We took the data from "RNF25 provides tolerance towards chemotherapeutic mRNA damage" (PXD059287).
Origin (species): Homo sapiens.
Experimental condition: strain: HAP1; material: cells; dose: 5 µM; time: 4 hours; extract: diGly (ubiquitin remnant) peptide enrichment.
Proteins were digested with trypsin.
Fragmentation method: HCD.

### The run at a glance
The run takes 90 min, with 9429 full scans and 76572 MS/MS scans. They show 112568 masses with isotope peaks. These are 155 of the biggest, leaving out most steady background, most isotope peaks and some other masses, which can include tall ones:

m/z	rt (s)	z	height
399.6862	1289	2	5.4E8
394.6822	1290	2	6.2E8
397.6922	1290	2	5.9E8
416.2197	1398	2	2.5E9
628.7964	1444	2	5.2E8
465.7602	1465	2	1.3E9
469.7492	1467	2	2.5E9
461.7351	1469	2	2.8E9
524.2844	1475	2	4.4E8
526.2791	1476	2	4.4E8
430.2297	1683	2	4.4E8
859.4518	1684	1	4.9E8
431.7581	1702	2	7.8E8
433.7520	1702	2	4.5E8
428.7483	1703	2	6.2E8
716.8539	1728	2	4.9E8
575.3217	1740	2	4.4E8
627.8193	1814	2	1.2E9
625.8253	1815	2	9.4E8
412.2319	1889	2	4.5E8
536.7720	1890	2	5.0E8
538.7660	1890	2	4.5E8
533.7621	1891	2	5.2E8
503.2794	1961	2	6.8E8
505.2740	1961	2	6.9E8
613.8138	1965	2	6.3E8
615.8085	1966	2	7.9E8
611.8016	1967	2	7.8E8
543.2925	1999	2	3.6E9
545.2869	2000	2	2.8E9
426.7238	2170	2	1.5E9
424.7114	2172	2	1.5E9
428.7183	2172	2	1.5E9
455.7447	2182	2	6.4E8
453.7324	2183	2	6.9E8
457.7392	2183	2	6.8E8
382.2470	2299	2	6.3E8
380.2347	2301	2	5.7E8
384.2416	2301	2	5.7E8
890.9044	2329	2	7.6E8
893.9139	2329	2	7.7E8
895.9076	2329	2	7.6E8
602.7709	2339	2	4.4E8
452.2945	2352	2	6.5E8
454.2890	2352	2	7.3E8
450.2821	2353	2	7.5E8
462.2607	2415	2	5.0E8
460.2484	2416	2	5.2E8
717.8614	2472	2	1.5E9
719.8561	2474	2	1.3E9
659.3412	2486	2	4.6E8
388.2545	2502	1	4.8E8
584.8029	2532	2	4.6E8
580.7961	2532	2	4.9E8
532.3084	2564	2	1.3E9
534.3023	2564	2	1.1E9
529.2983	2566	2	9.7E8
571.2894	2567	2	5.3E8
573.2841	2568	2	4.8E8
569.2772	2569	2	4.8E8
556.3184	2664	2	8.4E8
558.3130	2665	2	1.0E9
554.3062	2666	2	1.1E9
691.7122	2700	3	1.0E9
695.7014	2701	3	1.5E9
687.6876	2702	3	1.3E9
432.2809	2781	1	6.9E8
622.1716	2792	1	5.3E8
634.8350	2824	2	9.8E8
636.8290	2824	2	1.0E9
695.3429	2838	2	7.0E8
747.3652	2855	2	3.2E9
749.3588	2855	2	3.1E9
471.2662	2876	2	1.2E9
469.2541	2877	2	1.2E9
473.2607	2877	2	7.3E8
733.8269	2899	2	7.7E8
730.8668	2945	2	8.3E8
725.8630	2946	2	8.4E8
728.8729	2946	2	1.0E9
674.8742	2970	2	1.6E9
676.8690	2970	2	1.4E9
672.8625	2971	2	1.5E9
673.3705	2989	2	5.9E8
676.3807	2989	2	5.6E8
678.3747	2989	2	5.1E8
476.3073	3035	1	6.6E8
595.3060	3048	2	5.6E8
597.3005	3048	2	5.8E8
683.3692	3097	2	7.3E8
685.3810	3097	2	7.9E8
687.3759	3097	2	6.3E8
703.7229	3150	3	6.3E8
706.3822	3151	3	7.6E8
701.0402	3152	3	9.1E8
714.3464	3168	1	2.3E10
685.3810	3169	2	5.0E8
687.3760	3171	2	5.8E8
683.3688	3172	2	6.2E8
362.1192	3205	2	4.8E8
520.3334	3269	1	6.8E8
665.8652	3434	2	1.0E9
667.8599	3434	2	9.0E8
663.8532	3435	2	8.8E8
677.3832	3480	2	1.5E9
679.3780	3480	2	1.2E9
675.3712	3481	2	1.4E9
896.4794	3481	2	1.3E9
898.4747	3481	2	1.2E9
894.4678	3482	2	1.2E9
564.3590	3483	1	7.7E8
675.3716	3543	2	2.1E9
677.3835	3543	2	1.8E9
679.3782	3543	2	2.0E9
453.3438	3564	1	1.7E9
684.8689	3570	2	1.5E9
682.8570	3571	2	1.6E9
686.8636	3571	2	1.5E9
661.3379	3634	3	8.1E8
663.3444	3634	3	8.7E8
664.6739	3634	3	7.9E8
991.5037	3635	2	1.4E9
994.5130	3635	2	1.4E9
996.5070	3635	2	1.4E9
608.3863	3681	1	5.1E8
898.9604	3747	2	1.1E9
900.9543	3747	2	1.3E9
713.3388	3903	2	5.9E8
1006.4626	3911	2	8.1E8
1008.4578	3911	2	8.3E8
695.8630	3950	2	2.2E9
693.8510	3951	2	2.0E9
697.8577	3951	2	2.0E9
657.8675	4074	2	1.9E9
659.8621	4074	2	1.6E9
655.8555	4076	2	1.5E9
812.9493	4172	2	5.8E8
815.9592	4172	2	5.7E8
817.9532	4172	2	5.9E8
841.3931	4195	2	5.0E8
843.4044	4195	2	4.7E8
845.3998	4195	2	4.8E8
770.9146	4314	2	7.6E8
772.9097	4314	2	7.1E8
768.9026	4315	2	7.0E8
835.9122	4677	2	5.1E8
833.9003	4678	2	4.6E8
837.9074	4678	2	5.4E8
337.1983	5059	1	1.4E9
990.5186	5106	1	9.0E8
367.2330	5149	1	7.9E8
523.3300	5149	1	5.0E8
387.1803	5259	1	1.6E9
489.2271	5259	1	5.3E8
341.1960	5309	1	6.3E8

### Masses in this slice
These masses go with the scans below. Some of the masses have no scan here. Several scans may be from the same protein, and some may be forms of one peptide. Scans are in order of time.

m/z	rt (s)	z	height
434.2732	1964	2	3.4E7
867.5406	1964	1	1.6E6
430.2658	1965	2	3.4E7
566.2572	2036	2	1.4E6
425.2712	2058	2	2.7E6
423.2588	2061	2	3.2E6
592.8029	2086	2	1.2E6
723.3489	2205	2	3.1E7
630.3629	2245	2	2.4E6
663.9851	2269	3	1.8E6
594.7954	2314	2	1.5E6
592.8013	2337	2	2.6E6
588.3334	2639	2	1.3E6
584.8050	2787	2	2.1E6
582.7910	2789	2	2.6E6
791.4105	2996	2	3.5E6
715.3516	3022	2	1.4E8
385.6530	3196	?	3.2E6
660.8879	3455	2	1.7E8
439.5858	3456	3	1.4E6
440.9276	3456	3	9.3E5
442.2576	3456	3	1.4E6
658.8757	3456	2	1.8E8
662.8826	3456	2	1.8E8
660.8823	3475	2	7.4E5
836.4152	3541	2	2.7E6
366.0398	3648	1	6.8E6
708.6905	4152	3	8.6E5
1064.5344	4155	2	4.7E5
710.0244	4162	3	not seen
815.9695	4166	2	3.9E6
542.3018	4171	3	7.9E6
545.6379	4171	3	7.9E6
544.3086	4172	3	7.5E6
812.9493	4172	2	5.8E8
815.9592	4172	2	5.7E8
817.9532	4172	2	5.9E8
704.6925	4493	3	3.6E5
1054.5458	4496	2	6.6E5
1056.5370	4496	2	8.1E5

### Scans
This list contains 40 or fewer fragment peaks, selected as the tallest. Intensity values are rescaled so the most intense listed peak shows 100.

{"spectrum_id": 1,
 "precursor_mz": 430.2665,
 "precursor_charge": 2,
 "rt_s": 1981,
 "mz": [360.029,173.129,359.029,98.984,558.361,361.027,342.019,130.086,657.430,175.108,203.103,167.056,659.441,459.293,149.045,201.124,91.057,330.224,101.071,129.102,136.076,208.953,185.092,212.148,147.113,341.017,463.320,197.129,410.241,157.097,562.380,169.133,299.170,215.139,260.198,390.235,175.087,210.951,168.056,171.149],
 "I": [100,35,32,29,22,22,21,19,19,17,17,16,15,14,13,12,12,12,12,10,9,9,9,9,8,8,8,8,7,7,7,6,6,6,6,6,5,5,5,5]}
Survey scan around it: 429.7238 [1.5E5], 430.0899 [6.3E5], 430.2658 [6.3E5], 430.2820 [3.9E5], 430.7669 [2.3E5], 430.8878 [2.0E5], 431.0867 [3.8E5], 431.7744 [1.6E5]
Putative peptide: TTVVAQLK
Probability correct: 99%
Peaks accounted for: y1 (147.11), y2 (260.20), y4 (459.29), y5 (558.36), y6 (657.43), b2 (203.10), y1-H2O (129.10), y1-NH3 (130.09), b2-H2O (185.09), a2 (175.11), int VAQ (299.17), immonium Q (101.07)

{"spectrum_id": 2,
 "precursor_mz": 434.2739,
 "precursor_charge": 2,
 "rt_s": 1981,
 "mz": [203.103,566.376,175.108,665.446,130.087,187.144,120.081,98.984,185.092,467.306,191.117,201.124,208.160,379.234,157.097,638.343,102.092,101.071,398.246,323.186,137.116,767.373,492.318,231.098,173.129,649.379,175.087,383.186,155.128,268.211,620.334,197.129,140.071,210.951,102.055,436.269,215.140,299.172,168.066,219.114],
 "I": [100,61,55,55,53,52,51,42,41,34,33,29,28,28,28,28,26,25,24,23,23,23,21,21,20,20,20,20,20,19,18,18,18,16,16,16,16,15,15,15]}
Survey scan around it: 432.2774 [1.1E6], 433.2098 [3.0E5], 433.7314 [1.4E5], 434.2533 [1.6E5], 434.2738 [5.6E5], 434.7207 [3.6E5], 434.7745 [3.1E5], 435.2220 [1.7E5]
Relative to scan 1, this peptide measures about 8.01 Da heavier. The peaks in common include that scan's b2. Shifted by that mass: that scan's y1 to 155.13, y2 to 268.21, y4 to 467.31, y5 to 566.38, y6 to 665.45.
Putative peptide: TTVVAQLK(+8.01)
Probability correct: 99%
Peaks accounted for: y1 (155.13), y2 (268.21), y4 (467.31), y5 (566.38), y6 (665.45), b2 (203.10), y1-H2O (137.12), b2-H2O (185.09), a2 (175.11), int VAQ (299.17), immonium Q (101.07)

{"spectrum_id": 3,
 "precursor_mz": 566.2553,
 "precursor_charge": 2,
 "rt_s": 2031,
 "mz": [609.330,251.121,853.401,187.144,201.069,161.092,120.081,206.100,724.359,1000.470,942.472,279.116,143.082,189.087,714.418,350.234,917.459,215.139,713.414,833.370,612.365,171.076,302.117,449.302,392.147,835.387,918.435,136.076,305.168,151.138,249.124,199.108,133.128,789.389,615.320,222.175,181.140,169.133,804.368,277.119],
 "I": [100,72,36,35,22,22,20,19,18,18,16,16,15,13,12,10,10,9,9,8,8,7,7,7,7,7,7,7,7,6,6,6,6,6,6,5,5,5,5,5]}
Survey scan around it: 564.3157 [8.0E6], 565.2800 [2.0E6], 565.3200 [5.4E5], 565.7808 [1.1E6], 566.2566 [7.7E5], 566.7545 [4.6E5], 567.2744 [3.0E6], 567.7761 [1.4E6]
Putative peptide: MFEDPETTR(+6.02)
Probability correct: 99%
Peaks accounted for: y1 (181.14), y5 (609.33), y5^2+ (305.17), y6 (724.36), y7 (853.40), y8 (1000.47), b2 (279.12), y7-H2O (835.39), a2 (251.12), int FE-CO (249.12), int FE (277.12), int FED (392.15), immonium F (120.08)

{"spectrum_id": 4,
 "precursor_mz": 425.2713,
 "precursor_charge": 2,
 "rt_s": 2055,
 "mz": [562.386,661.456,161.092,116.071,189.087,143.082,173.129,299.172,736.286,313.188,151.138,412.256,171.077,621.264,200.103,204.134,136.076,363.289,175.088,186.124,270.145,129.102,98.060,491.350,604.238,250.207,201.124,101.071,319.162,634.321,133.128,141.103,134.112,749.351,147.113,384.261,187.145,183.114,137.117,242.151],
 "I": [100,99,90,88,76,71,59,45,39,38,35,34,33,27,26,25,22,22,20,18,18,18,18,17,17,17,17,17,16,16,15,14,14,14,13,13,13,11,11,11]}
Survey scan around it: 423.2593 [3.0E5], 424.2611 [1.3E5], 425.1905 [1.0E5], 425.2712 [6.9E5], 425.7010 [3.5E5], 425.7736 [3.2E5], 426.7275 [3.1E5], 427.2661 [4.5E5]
Putative peptide: STVAQLVK(+4.03)
Probability correct: 99%
Peaks accounted for: y1 (151.14), y2 (250.21), y3 (363.29), y4 (491.35), y5 (562.39), y6 (661.46), b2 (189.09), y1-H2O (133.13), y1-NH3 (134.11), b2-H2O (171.08), b3-H2O (270.15), a2 (161.09), int TV-CO (173.13), int TV-H2O (183.11), int AQ (200.10), int TV (201.12), int QL (242.15), int VAQ (299.17), int AQL (313.19), int VAQL (412.26), immonium Q (101.07)

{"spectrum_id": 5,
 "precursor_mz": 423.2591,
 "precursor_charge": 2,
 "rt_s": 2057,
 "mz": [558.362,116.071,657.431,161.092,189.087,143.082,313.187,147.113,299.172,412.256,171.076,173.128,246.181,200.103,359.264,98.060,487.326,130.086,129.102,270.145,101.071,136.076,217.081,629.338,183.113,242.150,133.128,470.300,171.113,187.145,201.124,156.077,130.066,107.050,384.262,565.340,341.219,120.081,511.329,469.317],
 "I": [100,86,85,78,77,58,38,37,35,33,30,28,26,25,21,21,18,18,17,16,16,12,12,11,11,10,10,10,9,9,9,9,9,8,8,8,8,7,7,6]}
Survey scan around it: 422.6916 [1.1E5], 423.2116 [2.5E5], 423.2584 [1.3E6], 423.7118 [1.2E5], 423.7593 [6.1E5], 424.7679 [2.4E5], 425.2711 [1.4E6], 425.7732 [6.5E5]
Against scan 4, this peptide measures about 4.02 Da lighter. Shared peaks include scan 4's b2. Moved by the same mass: that scan's y1 to 147.11, y2 to 246.18, y3 to 359.26, y4 to 487.33, y5 to 558.36.
Putative peptide: STVAQLVK
Probability correct: 99%
Peaks accounted for: y1 (147.11), y2 (246.18), y3 (359.26), y4 (487.33), y5 (558.36), y6 (657.43), b2 (189.09), y1-H2O (129.10), y1-NH3 (130.09), y4-H2O (469.32), y4-NH3 (470.30), b2-H2O (171.08), b3-H2O (270.15), a2 (161.09), int VA (171.11), int TV-CO (173.13), int TV-H2O (183.11), int AQ (200.10), int TV (201.12), int QL (242.15), int VAQ (299.17), int AQL (313.19), int QLV (341.22), int VAQL (412.26), immonium Q (101.07)

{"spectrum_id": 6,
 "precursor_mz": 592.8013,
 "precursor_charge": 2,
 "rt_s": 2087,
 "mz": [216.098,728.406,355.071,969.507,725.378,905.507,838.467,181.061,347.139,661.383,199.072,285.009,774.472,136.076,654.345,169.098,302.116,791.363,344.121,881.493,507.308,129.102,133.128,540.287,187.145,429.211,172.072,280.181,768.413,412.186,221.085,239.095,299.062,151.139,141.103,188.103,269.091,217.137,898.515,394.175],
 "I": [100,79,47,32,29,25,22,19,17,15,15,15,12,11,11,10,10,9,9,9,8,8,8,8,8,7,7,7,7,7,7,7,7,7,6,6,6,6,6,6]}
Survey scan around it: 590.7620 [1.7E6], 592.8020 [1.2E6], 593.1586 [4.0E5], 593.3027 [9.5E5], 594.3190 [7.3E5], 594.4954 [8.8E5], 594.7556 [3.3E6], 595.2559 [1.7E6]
Putative peptide: SQMLAM(+15.99)NIEK(+4.03)
Probability correct: 99%
Peaks accounted for: y1 (151.14), y2 (280.18), y4 (507.31), y5 (654.35), y6 (725.38), y7 (838.47), y8 (969.51), b2 (216.10), b3 (347.14), y1-H2O (133.13), y6-CH4SO (661.38), y7-CH4SO (774.47), y8-CH4SO (905.51), y9-H2O^2+ (540.29), b2-NH3 (199.07), a2 (188.10)

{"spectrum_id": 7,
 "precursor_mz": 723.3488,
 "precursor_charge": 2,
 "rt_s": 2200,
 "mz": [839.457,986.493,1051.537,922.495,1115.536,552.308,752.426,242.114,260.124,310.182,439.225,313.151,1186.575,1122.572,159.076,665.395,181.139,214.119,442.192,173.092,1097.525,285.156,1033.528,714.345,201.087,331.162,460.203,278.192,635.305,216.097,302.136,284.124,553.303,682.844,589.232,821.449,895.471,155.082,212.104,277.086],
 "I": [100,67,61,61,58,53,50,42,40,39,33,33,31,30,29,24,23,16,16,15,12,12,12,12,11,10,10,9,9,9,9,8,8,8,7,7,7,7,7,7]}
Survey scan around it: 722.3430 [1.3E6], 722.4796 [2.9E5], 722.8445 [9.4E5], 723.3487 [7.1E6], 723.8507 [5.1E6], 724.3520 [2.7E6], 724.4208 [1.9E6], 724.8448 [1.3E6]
Putative peptide: TGTAEM(+15.99)SSILEER(+6.02)
Probability correct: 99%
Peaks accounted for: y1 (181.14), y2 (310.18), y3 (439.23), y4 (552.31), y5 (665.40), y6 (752.43), y7 (839.46), y8 (986.49), y9 (1115.54), y10 (1186.58), b2 (159.08), b3 (260.12), b4 (331.16), b5 (460.20), y7-H2O (821.45), y8-CH4SO (922.50), y9-CH4SO (1051.54), y9-H2O (1097.53), y10-CH4SO (1122.57), y11-H2O^2+ (635.31), b3-H2O (242.11), b4-H2O (313.15), b5-H2O (442.19), b6-H2O (589.23), precursor-H2O^2+ (714.35), int TA-H2O (155.08), int TA (173.09), int AE (201.09), int EM(+15.99) (277.09), int TAE-H2O (284.12), int TAE (302.14)

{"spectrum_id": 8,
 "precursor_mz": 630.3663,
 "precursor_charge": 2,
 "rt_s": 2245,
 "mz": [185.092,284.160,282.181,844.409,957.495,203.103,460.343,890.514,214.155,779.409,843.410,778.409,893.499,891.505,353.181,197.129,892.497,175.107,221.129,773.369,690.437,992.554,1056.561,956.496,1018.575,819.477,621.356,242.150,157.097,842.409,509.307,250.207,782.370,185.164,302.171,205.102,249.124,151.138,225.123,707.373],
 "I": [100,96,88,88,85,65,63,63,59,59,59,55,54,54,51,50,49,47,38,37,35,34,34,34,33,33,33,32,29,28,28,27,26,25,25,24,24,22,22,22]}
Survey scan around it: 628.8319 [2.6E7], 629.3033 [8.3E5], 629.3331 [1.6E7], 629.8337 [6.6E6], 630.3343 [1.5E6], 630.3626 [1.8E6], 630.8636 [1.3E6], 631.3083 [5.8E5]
Putative peptide: QLQAETEPIVK(+4.03)
Probability correct: 90%
Peaks accounted for: y1 (151.14), y2 (250.21), y4 (460.34), y6 (690.44), y7 (819.48), y8 (890.51), y9 (1018.58), b2 (242.15), b2-NH3 (225.12), b3-NH3 (353.18), b7-H2O (782.37), a2 (214.16), precursor-H2O^2+ (621.36)

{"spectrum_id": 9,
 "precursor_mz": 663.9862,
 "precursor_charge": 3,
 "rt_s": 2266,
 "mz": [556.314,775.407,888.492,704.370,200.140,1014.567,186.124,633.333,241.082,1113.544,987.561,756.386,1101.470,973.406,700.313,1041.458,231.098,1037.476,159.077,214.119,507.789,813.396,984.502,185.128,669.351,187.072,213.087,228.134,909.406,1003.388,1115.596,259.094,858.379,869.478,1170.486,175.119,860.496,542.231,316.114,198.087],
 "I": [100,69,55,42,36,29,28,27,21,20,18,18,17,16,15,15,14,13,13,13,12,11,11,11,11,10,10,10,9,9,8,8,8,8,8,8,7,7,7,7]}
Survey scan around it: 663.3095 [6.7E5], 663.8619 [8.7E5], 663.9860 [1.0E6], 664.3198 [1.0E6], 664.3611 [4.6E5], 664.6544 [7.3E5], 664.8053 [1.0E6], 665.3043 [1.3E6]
Putative peptide: EEEGEETAQVLAASK(+114.04)ER
Probability correct: 99%
Peaks accounted for: y1 (175.12), y4 (633.33), y5 (704.37), y6 (775.41), y7 (888.49), y8 (987.56), b2 (259.09), b9 (1003.39), b2-H2O (241.08), a2 (231.10), int EEG (316.11)

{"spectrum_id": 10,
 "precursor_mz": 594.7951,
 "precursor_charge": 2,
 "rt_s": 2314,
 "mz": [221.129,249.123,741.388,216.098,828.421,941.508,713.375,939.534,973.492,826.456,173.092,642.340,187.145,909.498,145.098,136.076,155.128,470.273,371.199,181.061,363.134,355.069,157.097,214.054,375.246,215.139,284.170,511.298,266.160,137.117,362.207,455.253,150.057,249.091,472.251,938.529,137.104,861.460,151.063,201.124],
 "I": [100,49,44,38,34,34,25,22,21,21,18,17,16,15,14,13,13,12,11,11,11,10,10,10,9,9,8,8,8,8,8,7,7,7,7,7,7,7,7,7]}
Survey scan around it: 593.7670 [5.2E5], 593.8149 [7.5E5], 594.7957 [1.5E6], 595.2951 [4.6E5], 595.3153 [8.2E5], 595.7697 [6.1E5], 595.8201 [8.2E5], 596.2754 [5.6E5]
Compared with scan 6, the neutral mass is about 3.99 Da heavier. Shared peaks include that scan's b2. Moved by the same mass: that scan's y1 to 155.13, y2 to 284.17, y4 to 511.30, y8 to 973.49.
Putative peptide: SQM(+15.99)LAMNIEK(+8.01)
Probability correct: 99%
Peaks accounted for: y1 (155.13), y2 (284.17), y4 (511.30), y5 (642.34), y6 (713.38), y7 (826.46), y8 (973.49), b2 (216.10), b3 (363.13), y1-H2O (137.12), y2-H2O (266.16), y8-CH4SO (909.50)

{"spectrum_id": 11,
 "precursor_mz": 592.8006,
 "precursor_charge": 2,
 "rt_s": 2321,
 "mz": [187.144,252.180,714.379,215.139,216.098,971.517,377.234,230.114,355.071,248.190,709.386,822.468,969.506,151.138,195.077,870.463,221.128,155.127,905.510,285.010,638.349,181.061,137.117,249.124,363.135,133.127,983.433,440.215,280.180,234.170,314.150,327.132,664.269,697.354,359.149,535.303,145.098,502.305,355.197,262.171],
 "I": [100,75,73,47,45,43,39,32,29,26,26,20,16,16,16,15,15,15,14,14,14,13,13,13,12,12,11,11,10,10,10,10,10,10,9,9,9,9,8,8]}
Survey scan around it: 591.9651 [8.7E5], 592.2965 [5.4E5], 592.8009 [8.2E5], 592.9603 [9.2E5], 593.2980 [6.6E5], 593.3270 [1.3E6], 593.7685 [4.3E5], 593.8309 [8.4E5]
The same precursor as scan 6, but 4 min later. A modification may sit on another residue here, which would move the fragments between the two sites. Recurring here: that scan's b2, y1, y2 and y8.
Putative peptide: SQM(+15.99)LAMNIEK(+4.03)
Probability correct: 99%
Peaks accounted for: y1 (151.14), y2 (280.18), y5 (638.35), y6 (709.39), y6^2+ (355.20), y7 (822.47), y8 (969.51), b2 (216.10), b3 (363.14), y1-H2O (133.13), y2-H2O (262.17), y8-CH4SO (905.51)

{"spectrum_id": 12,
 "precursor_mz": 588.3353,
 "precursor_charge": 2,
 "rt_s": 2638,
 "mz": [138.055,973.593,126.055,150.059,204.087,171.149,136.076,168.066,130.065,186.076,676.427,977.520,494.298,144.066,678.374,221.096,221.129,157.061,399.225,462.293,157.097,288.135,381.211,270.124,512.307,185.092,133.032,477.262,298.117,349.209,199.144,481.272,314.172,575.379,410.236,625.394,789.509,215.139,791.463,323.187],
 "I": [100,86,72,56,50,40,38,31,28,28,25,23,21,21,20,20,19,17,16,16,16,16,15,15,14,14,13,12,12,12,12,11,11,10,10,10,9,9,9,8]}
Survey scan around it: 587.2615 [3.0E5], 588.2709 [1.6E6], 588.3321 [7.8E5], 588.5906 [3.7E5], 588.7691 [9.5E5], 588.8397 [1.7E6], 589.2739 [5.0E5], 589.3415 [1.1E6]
Putative peptide: VVDALGNAIDGK(+4.03)
Probability correct: 65%
Peaks accounted for: y3 (323.19), y7 (678.37), y8 (791.46), y10 (977.52), b2 (199.14), b3 (314.17), a2 (171.15)

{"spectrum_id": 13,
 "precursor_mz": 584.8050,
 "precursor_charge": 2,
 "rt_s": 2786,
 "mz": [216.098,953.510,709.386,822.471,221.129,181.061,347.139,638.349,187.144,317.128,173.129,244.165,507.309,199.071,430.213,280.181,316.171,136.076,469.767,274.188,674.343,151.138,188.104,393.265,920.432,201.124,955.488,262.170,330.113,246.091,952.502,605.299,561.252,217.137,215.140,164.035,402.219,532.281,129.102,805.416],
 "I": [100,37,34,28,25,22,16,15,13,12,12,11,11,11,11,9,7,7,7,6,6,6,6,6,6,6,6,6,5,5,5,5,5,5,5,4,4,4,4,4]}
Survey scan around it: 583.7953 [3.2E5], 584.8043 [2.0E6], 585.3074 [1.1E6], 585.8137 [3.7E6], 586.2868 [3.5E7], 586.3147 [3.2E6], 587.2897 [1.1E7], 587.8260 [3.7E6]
Compared with scan 11, this peptide measures about 15.99 Da lighter. Shared peaks include scan 11's b2, y1, y2, y5, y6 and y7. Shifted by that mass: scan 11's b3 to 347.14, y8 to 953.51.
Putative peptide: SQMLAMNIEK(+4.03)
Probability correct: 99%
Peaks accounted for: y1 (151.14), y2 (280.18), y3 (393.27), y4 (507.31), y5 (638.35), y6 (709.39), y7 (822.47), y8 (953.51), b2 (216.10), b3 (347.14), y2-H2O (262.17), y9-H2O^2+ (532.28), b2-NH3 (199.07), b3-NH3 (330.11), a2 (188.10), int MN (246.09), int MLA (316.17), int AMN (317.13), int LAMN (430.21)

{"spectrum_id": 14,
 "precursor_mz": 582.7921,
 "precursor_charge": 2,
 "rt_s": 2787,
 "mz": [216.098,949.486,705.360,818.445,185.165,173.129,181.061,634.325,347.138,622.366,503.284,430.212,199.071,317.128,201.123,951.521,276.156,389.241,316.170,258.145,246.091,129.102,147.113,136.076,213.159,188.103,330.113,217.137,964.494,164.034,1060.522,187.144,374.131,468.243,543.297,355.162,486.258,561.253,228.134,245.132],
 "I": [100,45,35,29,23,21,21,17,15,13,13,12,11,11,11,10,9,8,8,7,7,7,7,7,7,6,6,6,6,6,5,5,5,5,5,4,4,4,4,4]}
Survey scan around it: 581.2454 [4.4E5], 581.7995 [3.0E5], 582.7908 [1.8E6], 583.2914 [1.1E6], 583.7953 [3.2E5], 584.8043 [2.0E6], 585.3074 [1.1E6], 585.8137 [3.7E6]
Relative to scan 13, the neutral mass is about 4.03 Da lighter. The peaks in common include scan 13's b2 and b3. Moved by the same mass: that scan's y1 to 147.11, y2 to 276.16, y3 to 389.24, y4 to 503.28, y5 to 634.33.
Putative peptide: SQMLAMNIEK
Probability correct: 99%
Peaks accounted for: y1 (147.11), y2 (276.16), y3 (389.24), y4 (503.28), y5 (634.33), y6 (705.36), y7 (818.45), y8 (949.49), b2 (216.10), b3 (347.14), y1-H2O (129.10), y2-H2O (258.15), y4-NH3 (486.26), y9-NH3 (1060.52), b2-NH3 (199.07), b3-NH3 (330.11), a2 (188.10), int ML-CO (217.14), int NI (228.13), int ML (245.13), int MN (246.09), int MLA (316.17), int AMN (317.13), int LAMN (430.21)

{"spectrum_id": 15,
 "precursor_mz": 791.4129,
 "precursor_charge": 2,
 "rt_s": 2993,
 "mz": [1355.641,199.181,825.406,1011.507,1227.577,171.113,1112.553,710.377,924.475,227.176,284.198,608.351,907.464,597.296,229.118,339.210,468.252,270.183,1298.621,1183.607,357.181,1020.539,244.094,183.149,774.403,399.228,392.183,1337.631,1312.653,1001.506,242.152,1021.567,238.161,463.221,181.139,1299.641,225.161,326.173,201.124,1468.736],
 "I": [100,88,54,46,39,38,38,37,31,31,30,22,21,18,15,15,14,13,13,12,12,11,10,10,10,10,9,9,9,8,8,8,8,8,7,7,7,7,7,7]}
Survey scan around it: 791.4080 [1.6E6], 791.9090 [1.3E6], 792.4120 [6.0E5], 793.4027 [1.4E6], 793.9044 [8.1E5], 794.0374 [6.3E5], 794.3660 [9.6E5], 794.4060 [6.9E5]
Putative peptide: ILGADTSVDLEETGR(+6.02)
Probability correct: 99%
Peaks accounted for: y1 (181.14), y2 (238.16), y3 (339.21), y4 (468.25), y5 (597.30), y6 (710.38), y7 (825.41), y8 (924.48), y9 (1011.51), y10 (1112.55), y11 (1227.58), y12 (1298.62), y13 (1355.64), y14 (1468.74), b2 (227.18), b3 (284.20), y13-H2O (1337.63), a2 (199.18), int LG (171.11), int DL-CO (201.12), int DL (229.12), int LGA (242.15), int GAD (244.09), int LGAD (357.18)

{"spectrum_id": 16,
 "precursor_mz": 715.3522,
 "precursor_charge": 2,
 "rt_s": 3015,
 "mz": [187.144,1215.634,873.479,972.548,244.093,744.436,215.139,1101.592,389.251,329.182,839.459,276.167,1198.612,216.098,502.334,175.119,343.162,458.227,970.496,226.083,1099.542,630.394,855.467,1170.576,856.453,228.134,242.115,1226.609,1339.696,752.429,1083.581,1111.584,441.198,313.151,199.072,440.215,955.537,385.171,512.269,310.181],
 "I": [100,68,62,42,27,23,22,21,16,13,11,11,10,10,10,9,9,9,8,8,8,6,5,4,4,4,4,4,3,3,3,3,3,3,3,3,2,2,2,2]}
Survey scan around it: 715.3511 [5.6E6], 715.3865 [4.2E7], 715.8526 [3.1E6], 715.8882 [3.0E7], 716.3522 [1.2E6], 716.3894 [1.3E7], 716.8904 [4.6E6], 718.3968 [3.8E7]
Relative to scan 7, this peptide measures about 15.99 Da lighter. Recurring here: scan 7's y2, y6 and y7. Shifted by that mass: scan 7's y8 to 970.50, y9 to 1099.54, y10 to 1170.58.
Putative peptide: TGTAEMSSILEER(+6.02)
Probability correct: 90%
Peaks accounted for: y2 (310.18), y6 (752.43), y7 (839.46), y8 (970.50), y9 (1099.54), y10 (1170.58), b3-H2O (242.12), b4-H2O (313.15)

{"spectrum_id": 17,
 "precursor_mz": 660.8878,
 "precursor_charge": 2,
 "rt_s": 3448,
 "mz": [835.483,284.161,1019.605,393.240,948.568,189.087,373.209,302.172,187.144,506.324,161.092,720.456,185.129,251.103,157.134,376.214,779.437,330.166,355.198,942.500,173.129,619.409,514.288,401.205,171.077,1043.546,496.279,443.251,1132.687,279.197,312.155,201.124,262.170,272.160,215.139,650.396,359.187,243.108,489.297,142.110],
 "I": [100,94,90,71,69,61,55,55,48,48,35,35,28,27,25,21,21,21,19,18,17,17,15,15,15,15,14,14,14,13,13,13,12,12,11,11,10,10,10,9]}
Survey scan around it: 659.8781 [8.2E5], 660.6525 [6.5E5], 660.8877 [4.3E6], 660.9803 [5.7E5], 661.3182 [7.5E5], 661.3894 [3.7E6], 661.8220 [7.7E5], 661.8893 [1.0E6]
Putative peptide: TSIAIDTIINQK(+4.03)
Probability correct: 99%
Peaks accounted for: y2 (279.20), y3 (393.24), y4 (506.32), y5 (619.41), y6 (720.46), y7 (835.48), y8 (948.57), y9 (1019.61), y10 (1132.69), b2 (189.09), b3 (302.17), b4 (373.21), y2-NH3 (262.17), y3-NH3 (376.21), y4-NH3 (489.30), b2-H2O (171.08), b3-H2O (284.16), b4-H2O (355.20), a2 (161.09), int IA-CO (157.13), int SI-CO (173.13), int IA (185.13), int TI-CO (187.14), int SI (201.12), int TI (215.14), int NQ (243.11), int SIA (272.16), int IDT-H2O (312.16), int IDT (330.17), int AIDT (401.21), int IDTI (443.25)

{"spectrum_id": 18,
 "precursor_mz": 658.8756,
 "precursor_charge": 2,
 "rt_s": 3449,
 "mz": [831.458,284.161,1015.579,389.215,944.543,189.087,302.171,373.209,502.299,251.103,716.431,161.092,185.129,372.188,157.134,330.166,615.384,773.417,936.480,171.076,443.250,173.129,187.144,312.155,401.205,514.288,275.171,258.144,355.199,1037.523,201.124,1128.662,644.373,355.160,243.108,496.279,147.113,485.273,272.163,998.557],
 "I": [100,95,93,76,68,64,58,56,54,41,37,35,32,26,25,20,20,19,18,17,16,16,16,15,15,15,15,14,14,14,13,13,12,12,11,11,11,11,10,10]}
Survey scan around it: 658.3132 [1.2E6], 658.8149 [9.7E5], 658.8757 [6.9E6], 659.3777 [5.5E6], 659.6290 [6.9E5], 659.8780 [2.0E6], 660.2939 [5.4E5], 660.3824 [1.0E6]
Against scan 17, this peptide measures about 4.02 Da lighter. Shared peaks include that scan's b2, b3 and b4. Shifted by that mass: scan 17's y2 to 275.17, y3 to 389.22, y4 to 502.30, y5 to 615.38, y6 to 716.43.
Putative peptide: TSIAIDTIINQK
Probability correct: 99%
Peaks accounted for: y1 (147.11), y2 (275.17), y3 (389.22), y4 (502.30), y5 (615.38), y6 (716.43), y7 (831.46), y8 (944.54), y9 (1015.58), y10 (1128.66), b2 (189.09), b3 (302.17), b4 (373.21), y2-NH3 (258.14), y3-NH3 (372.19), y4-NH3 (485.27), y9-NH3 (998.56), b2-H2O (171.08), b3-H2O (284.16), b4-H2O (355.20), a2 (161.09), int IA-CO (157.13), int SI-CO (173.13), int IA (185.13), int SI (201.12), int NQ (243.11), int SIA (272.16), int IDT-H2O (312.16), int IDT (330.17), int AIDT (401.21), int IDTI (443.25)

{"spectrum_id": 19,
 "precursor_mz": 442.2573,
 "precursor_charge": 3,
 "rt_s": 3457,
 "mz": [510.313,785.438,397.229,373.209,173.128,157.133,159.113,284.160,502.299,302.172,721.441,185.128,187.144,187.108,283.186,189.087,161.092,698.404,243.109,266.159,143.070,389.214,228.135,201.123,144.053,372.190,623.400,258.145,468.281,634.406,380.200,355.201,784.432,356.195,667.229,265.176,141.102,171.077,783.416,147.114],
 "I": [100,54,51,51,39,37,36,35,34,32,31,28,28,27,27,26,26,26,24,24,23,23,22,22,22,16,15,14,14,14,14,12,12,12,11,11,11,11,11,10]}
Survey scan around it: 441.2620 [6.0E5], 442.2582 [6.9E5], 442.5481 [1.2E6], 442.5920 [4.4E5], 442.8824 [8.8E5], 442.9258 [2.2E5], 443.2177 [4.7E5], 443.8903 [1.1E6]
Relative to scan 18, this peptide measures about 8.01 Da heavier. The peaks in common include scan 18's b2, b3 and b4. Moved by the same mass: that scan's y2 to 283.19, y3 to 397.23, y4 to 510.31, y5 to 623.40.
Putative peptide: TSIAIDTIINQK(+8.01)
Probability correct: 99%
Peaks accounted for: y2 (283.19), y3 (397.23), y4 (510.31), y5 (623.40), b2 (189.09), b3 (302.17), b4 (373.21), y2-H2O (265.18), y2-NH3 (266.16), y3-NH3 (380.20), b2-H2O (171.08), b3-H2O (284.16), b4-H2O (355.20), b5-H2O (468.28), a2 (161.09), int IA-CO (157.13), int SI-CO (173.13), int IA (185.13), int SI (201.12), int IN (228.14), int NQ (243.11), int INQ (356.20)

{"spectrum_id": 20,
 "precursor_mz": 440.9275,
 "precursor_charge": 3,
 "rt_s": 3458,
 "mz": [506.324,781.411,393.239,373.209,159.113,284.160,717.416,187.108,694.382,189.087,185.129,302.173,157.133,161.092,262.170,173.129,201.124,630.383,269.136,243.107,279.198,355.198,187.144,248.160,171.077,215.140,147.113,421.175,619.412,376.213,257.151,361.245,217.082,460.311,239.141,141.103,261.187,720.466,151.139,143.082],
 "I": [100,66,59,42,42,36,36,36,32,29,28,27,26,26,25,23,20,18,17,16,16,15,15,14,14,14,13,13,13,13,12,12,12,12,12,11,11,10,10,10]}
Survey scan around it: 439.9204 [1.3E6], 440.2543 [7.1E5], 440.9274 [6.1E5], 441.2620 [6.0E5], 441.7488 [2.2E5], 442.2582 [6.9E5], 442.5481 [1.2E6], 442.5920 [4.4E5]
The same neutral mass as scan 17, in a different charge state and at about the same time. Recurring here: scan 17's b2, b3, b4, y2, y3, y4, y5 and y6.
Putative peptide: TSIAIDTIINQK(+4.03)
Probability correct: 99%
Peaks accounted for: y1 (151.14), y2 (279.20), y3 (393.24), y4 (506.32), y5 (619.41), y6 (720.47), b2 (189.09), b3 (302.17), b4 (373.21), y2-H2O (261.19), y2-NH3 (262.17), y3-NH3 (376.21), b2-H2O (171.08), b3-H2O (284.16), b4-H2O (355.20), a2 (161.09), int IA-CO (157.13), int SI-CO (173.13), int IA (185.13), int TI-CO (187.14), int SI (201.12), int TI (215.14), int DT (217.08)

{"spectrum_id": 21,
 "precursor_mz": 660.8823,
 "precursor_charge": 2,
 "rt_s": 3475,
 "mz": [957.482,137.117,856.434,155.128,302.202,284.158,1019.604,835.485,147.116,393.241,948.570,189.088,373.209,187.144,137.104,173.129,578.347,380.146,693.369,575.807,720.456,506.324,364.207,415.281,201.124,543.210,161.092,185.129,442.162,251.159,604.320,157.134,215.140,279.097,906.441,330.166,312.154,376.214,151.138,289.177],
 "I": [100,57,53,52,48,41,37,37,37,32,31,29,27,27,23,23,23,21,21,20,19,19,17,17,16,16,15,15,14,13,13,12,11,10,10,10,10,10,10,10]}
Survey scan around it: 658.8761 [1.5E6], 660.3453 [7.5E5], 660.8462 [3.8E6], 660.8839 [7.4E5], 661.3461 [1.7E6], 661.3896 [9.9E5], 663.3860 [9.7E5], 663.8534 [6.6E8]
Same neutral mass as scan 20, at another charge and at about the same time. Shared peaks include that scan's b2, b4, y1, y3, y4 and y6.
Putative peptide: TSIAIDTIINQK(+4.03)
Probability correct: 90%
Peaks accounted for: y1 (151.14), y3 (393.24), y4 (506.32), y6 (720.46), y7 (835.49), y8 (948.57), y9 (1019.60), b2 (189.09), b4 (373.21), y3-NH3 (376.21), b3-H2O (284.16), a2 (161.09), int IDT-H2O (312.15), int IDT (330.17)

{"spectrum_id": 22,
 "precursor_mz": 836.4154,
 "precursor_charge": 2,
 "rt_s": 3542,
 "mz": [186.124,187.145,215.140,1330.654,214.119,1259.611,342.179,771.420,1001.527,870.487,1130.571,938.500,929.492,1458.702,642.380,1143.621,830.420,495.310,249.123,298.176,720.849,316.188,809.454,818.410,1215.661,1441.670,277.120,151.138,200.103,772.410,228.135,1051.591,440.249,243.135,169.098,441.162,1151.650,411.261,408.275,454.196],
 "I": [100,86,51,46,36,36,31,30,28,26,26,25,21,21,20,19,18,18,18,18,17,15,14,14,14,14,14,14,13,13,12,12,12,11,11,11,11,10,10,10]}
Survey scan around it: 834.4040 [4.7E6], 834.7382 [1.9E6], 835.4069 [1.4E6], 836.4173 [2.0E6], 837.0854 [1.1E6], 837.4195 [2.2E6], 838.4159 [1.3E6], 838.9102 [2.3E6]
Putative peptide: NVQAEEMVEFSSGLK(+4.03)
Probability correct: 99%
Peaks accounted for: y1 (151.14), y4 (408.28), y5 (495.31), y6 (642.38), y7 (771.42), y8 (870.49), y9 (1001.53), y10 (1130.57), y11 (1259.61), y12 (1330.65), y13 (1458.70), b2 (214.12), b3 (342.18), y13-H2O^2+ (720.85), a2 (186.12), int QA (200.10), int VQ (228.14), int EF-CO (249.12), int EF (277.12)

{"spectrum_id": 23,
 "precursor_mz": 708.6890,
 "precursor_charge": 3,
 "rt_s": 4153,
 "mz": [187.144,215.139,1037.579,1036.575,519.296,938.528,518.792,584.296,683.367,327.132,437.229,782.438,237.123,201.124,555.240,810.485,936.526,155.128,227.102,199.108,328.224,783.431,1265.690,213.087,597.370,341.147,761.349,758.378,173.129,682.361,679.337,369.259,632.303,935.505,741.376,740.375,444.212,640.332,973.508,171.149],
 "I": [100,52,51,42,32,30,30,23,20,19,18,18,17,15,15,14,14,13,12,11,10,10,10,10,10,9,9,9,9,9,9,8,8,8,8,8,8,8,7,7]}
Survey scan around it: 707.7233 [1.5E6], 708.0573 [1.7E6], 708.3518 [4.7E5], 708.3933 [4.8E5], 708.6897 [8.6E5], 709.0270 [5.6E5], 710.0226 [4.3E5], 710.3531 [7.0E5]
Putative peptide: GM(+15.99)SLNLEPDNVGVVVFGNDK(+4.03)
Probability correct: 90%
Peaks accounted for: y4 (437.23), y5 (584.30), y6 (683.37), y7 (782.44), y9 (938.53), y10 (1037.58), y10^2+ (519.30), y13^2+ (682.36), b6 (632.30), b7 (761.35), int PDN (327.13)

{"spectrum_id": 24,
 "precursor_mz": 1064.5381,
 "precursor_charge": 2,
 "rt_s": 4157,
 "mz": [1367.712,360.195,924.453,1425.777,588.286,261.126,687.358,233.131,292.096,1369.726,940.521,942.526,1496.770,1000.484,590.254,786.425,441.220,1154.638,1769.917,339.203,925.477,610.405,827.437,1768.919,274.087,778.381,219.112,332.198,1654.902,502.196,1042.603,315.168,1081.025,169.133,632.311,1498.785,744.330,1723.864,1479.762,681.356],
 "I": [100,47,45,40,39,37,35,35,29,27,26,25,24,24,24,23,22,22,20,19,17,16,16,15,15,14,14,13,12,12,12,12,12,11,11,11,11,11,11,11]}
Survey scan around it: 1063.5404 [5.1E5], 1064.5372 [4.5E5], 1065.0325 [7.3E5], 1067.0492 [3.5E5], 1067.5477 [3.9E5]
Putative peptide: GM(+15.99)SLNLEPDNVGVVVFGNDK(+8.01)
Probability correct: 90%
Peaks accounted for: y4 (441.22), y5 (588.29), y6 (687.36), y7 (786.43), y9 (942.53), y13 (1367.71), y14 (1496.77), y16 (1723.86), b3 (292.10), b6 (632.31), y9-NH3 (925.48), b3-H2O (274.09), b5-NH3 (502.20), b7-NH3 (744.33), int SLN (315.17)

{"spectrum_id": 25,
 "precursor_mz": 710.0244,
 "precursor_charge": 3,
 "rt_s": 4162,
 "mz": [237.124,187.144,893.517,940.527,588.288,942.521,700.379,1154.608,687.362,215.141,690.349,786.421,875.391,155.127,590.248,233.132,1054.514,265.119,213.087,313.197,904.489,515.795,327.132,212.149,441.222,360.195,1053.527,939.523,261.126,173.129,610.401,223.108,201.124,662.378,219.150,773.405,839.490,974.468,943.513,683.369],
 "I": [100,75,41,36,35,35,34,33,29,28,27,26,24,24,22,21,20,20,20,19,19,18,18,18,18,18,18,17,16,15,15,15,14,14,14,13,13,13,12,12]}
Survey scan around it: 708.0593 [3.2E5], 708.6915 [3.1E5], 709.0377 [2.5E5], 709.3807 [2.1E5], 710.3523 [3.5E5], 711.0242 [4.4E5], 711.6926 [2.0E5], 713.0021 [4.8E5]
The same neutral mass as scan 24, at another charge and at about the same time. Recurring here: scan 24's y4, y5, y6, y7 and y9.
Putative peptide: GM(+15.99)SLNLEPDNVGVVVFGNDK(+8.01)
Probability correct: 90%
Peaks accounted for: y1 (155.13), y4 (441.22), y5 (588.29), y6 (687.36), y7 (786.42), y9 (942.52)

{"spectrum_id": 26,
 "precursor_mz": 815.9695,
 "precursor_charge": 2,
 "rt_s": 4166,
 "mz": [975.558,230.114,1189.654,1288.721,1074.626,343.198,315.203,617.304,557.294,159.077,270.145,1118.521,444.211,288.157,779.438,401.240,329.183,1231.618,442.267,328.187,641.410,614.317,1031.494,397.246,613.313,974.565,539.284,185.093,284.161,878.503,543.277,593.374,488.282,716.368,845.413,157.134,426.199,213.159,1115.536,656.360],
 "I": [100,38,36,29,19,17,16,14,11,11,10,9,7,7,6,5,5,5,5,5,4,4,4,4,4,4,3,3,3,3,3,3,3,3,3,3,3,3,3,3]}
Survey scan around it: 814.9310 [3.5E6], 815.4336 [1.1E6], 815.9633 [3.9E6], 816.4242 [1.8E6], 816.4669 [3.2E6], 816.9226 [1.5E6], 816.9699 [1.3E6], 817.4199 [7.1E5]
Putative peptide: TGAIVDVPVGEELLGR(+6.02)
Probability correct: 90%
Peaks accounted for: y5 (593.37), y7 (779.44), y8 (878.50), y9 (975.56), y9^2+ (488.28), y10 (1074.63), y11 (1189.65), y12 (1288.72), b2 (159.08), b3 (230.11), b4 (343.20), b5 (442.27), b6 (557.29), b7 (656.36), b6-H2O (539.28), a4 (315.20), int IV (213.16), int IVD (328.19)

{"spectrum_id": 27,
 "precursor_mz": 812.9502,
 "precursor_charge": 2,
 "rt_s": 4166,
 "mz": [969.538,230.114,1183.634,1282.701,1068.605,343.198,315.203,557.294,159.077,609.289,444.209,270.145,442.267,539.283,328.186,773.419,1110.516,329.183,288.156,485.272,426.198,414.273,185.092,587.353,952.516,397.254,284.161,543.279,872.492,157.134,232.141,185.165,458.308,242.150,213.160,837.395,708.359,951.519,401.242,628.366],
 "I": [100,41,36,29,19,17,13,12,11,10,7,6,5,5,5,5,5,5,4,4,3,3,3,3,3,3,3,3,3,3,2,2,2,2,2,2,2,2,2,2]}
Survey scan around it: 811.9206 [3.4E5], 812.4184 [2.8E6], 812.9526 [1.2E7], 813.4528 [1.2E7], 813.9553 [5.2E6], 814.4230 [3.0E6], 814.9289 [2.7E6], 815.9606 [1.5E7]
Against scan 26, this peptide measures about 6.04 Da lighter. Recurring here: that scan's b2, b3, b4, b5 and b6. Moved by the same mass, divided by the ion's charge: scan 26's y9 to 969.54, y9^2+ to 485.27, y10 to 1068.61, y11 to 1183.63, y12 to 1282.70.
Putative peptide: TGAIVDVPVGEELLGR
Probability correct: 99%
Peaks accounted for: y2 (232.14), y4 (458.31), y5 (587.35), y7 (773.42), y8 (872.49), y9 (969.54), y9^2+ (485.27), y10 (1068.61), y11 (1183.63), y12 (1282.70), b2 (159.08), b3 (230.11), b4 (343.20), b5 (442.27), b6 (557.29), y9-H2O (951.52), y9-NH3 (952.52), b6-H2O (539.28), a4 (315.20), a5 (414.27), int IV-CO (185.17), int IV (213.16), int GAI (242.15), int IVD (328.19)
Probably co-isolated: TSVLLSWEVPDSYK (2+), giving b3 (288.16), b4 (401.24), y5 (609.29), y6 (708.36), y7 (837.40), y9 (1110.52)

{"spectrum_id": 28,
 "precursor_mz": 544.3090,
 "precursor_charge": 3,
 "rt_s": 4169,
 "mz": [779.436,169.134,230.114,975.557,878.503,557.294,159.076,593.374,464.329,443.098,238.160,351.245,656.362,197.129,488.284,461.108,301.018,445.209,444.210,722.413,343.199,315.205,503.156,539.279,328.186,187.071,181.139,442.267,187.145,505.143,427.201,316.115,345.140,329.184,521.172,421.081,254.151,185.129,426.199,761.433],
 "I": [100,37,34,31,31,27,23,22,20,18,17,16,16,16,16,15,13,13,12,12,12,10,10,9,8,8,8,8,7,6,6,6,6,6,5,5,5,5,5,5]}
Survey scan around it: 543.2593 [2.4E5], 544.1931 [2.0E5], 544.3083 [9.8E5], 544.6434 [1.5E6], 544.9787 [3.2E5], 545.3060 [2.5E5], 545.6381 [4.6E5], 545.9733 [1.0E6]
Same neutral mass as scan 26, at another charge and at about the same time. Shared peaks include scan 26's b5, b6, b7, y5, y7, y8, y9 and y9^2+.
Putative peptide: TGAIVDVPVGEELLGR(+6.02)
Probability correct: 99%
Peaks accounted for: y1 (181.14), y2 (238.16), y3 (351.25), y4 (464.33), y5 (593.37), y6 (722.41), y7 (779.44), y8 (878.50), y9 (975.56), y9^2+ (488.28), b2 (159.08), b3 (230.11), b4 (343.20), b5 (442.27), b6 (557.29), b7 (656.36), b6-H2O (539.28), a4 (315.21), int VP-CO (169.13), int AI (185.13), int GE (187.07), int VP (197.13), int PVG (254.15), int GEE (316.12), int IVD (328.19)

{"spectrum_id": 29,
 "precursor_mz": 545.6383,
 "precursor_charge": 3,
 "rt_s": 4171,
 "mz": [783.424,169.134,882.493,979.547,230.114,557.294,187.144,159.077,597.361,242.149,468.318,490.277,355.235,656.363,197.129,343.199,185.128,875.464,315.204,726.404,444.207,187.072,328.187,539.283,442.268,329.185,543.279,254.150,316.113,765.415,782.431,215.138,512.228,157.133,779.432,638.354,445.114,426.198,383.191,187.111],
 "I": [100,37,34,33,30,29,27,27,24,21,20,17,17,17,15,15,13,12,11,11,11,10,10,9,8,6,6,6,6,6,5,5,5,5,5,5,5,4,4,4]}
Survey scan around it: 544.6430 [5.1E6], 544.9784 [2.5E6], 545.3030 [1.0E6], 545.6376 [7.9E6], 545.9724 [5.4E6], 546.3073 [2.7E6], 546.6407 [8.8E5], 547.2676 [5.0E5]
Relative to scan 27, this peptide measures about 10.01 Da heavier. Recurring here: scan 27's b2, b3, b4, b5 and b6. Moved by the same mass: scan 27's y2 to 242.15, y4 to 468.32, y5 to 597.36, y7 to 783.42, y8 to 882.49.
Putative peptide: TGAIVDVPVGEELLGR(+10.01)
Probability correct: 99%
Peaks accounted for: y1 (185.13), y2 (242.15), y3 (355.24), y4 (468.32), y5 (597.36), y6 (726.40), y7 (783.42), y8 (882.49), y9 (979.55), y9^2+ (490.28), b2 (159.08), b3 (230.11), b4 (343.20), b5 (442.27), b6 (557.29), b7 (656.36), y7-H2O (765.42), b6-H2O (539.28), b7-H2O (638.35), a4 (315.20), int VP-CO (169.13), int GE (187.07), int VP (197.13), int PVG (254.15), int GEE (316.11), int IVD (328.19), int PVGE (383.19)

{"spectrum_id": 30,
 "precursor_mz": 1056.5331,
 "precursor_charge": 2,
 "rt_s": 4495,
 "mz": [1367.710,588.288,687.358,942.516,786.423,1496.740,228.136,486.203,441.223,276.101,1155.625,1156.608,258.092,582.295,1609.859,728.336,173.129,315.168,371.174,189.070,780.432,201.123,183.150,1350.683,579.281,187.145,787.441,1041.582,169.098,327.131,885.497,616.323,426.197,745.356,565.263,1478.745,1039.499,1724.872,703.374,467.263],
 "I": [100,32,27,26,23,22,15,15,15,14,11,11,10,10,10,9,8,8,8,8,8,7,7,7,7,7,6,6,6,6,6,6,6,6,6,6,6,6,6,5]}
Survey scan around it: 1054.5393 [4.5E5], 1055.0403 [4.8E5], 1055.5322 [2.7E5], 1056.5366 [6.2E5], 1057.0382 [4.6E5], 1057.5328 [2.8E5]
Relative to scan 25, this peptide measures about 16.00 Da lighter. The peaks in common include that scan's y4, y5, y6, y7 and y9.
Putative peptide: GMSLNLEPDNVGVVVFGNDK(+8.01)
Probability correct: 99%
Peaks accounted for: y4 (441.22), y5 (588.29), y6 (687.36), y7 (786.42), y8 (885.50), y9 (942.52), y10 (1041.58), y11 (1155.63), y13 (1367.71), y14 (1496.74), y15 (1609.86), b2 (189.07), b3 (276.10), b6 (616.32), b7 (745.36), y13-NH3 (1350.68), y14-H2O (1478.75), b3-H2O (258.09), b4-H2O (371.17), b5-NH3 (486.20), b7-NH3 (728.34), int SL-CO (173.13), int SL (201.12), int LN (228.14), int SLN (315.17), int PDN (327.13), int PDNV (426.20)

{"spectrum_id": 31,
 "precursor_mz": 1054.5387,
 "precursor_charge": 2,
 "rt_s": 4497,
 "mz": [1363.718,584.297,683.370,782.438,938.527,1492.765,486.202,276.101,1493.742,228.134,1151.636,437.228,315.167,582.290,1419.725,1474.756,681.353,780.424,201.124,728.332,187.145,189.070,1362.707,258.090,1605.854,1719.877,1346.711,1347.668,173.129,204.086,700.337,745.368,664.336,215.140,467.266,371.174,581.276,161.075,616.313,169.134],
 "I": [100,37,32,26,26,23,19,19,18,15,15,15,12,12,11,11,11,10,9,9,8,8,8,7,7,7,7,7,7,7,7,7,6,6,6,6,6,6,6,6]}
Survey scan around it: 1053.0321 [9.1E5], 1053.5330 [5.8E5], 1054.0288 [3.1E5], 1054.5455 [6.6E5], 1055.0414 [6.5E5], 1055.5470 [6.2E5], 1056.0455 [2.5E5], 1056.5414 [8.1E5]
Relative to scan 23, the neutral mass is about 15.98 Da lighter. Shared peaks include scan 23's y4, y5, y6, y7 and y9. Shifted by that mass: that scan's b6 to 616.31, b7 to 745.37.
Putative peptide: GMSLNLEPDNVGVVVFGNDK(+4.03)
Probability correct: 99%
Peaks accounted for: y4 (437.23), y5 (584.30), y6 (683.37), y7 (782.44), y9 (938.53), y11 (1151.64), y13 (1363.72), y14 (1492.77), y15 (1605.85), y16 (1719.88), b2 (189.07), b3 (276.10), b6 (616.31), b7 (745.37), y13-NH3 (1346.71), y14-H2O (1474.76), b3-H2O (258.09), b4-H2O (371.17), b5-NH3 (486.20), b7-NH3 (728.33), a2 (161.08), int SL-CO (173.13), int SL (201.12), int LN (228.13), int SLN (315.17), int PDNVGV (582.29)

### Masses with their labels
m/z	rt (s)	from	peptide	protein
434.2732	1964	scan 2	TTVVAQLK(+8.01)	EIF3E
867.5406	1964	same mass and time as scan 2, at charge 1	TTVVAQLK(+8.01)	EIF3E
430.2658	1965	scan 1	TTVVAQLK	EIF3E
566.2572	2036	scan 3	MFEDPETTR(+6.02)	EIF3E
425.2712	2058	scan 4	STVAQLVK(+4.03)	ATP5F1A
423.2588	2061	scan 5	STVAQLVK	ATP5F1A
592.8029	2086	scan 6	SQMLAM(+15.99)NIEK(+4.03)	EIF3E
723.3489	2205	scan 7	TGTAEM(+15.99)SSILEER(+6.02)	ATP5F1A
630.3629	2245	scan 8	QLQAETEPIVK(+4.03)	EIF3E
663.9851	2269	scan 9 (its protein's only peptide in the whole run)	EEEGEETAQVLAASK(+114.04)ER	MINDY2 (rests on one peptide)
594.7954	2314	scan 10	SQM(+15.99)LAMNIEK(+8.01)	EIF3E
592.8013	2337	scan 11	SQM(+15.99)LAMNIEK(+4.03)	EIF3E
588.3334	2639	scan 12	VVDALGNAIDGK(+4.03) (uncertain)	ATP5F1A, if the peptide is right
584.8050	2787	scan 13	SQMLAMNIEK(+4.03)	EIF3E
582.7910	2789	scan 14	SQMLAMNIEK	EIF3E
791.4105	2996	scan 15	ILGADTSVDLEETGR(+6.02)	ATP5F1A
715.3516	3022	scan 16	TGTAEMSSILEER(+6.02)	ATP5F1A
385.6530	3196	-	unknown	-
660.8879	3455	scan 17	TSIAIDTIINQK(+4.03)	ATP5F1A
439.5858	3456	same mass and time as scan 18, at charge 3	TSIAIDTIINQK	ATP5F1A
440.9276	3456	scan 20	TSIAIDTIINQK(+4.03)	ATP5F1A
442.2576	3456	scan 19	TSIAIDTIINQK(+8.01)	ATP5F1A
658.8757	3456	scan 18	TSIAIDTIINQK	ATP5F1A
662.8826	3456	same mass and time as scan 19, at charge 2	TSIAIDTIINQK(+8.01)	ATP5F1A
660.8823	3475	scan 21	TSIAIDTIINQK(+4.03)	ATP5F1A
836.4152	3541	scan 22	NVQAEEMVEFSSGLK(+4.03)	ATP5F1A
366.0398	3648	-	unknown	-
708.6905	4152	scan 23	GM(+15.99)SLNLEPDNVGVVVFGNDK(+4.03)	ATP5F1A
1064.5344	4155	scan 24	GM(+15.99)SLNLEPDNVGVVVFGNDK(+8.01)	ATP5F1A
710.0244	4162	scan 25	GM(+15.99)SLNLEPDNVGVVVFGNDK(+8.01)	ATP5F1A
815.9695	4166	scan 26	TGAIVDVPVGEELLGR(+6.02)	ATP5F1A
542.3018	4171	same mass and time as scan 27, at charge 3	TGAIVDVPVGEELLGR	ATP5F1A
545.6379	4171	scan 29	TGAIVDVPVGEELLGR(+10.01)	ATP5F1A
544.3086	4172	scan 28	TGAIVDVPVGEELLGR(+6.02)	ATP5F1A
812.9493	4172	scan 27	TGAIVDVPVGEELLGR	ATP5F1A
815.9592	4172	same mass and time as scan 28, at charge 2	TGAIVDVPVGEELLGR(+6.02)	ATP5F1A
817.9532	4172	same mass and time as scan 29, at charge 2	TGAIVDVPVGEELLGR(+10.01)	ATP5F1A
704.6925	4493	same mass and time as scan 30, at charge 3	GMSLNLEPDNVGVVVFGNDK(+8.01)	ATP5F1A
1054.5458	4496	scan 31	GMSLNLEPDNVGVVVFGNDK(+4.03)	ATP5F1A
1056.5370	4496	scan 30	GMSLNLEPDNVGVVVFGNDK(+8.01)	ATP5F1A

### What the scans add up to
- Scans 1, 2, 3, 6, 8, 10, 11, 13 and 14: 4 peptides of Eukaryotic translation initiation factor 3 subunit E (EIF3E, P60228). These scans cover residues 75-102 and 415-424 of its 445 residues.
- Scans 4, 5, 7, 15, 16, 17, 18, 19, 20, 21, 22, 23, 24, 25, 26, 27, 28, 29, 30 and 31: 7 peptides of ATP synthase F(1) complex subunit alpha, mitochondrial (ATP5F1A, P25705). These scans cover residues 46-73, 89-123, 134-149, 219-230 and 254-261 of its 553 residues. Scan 12 may belong here too.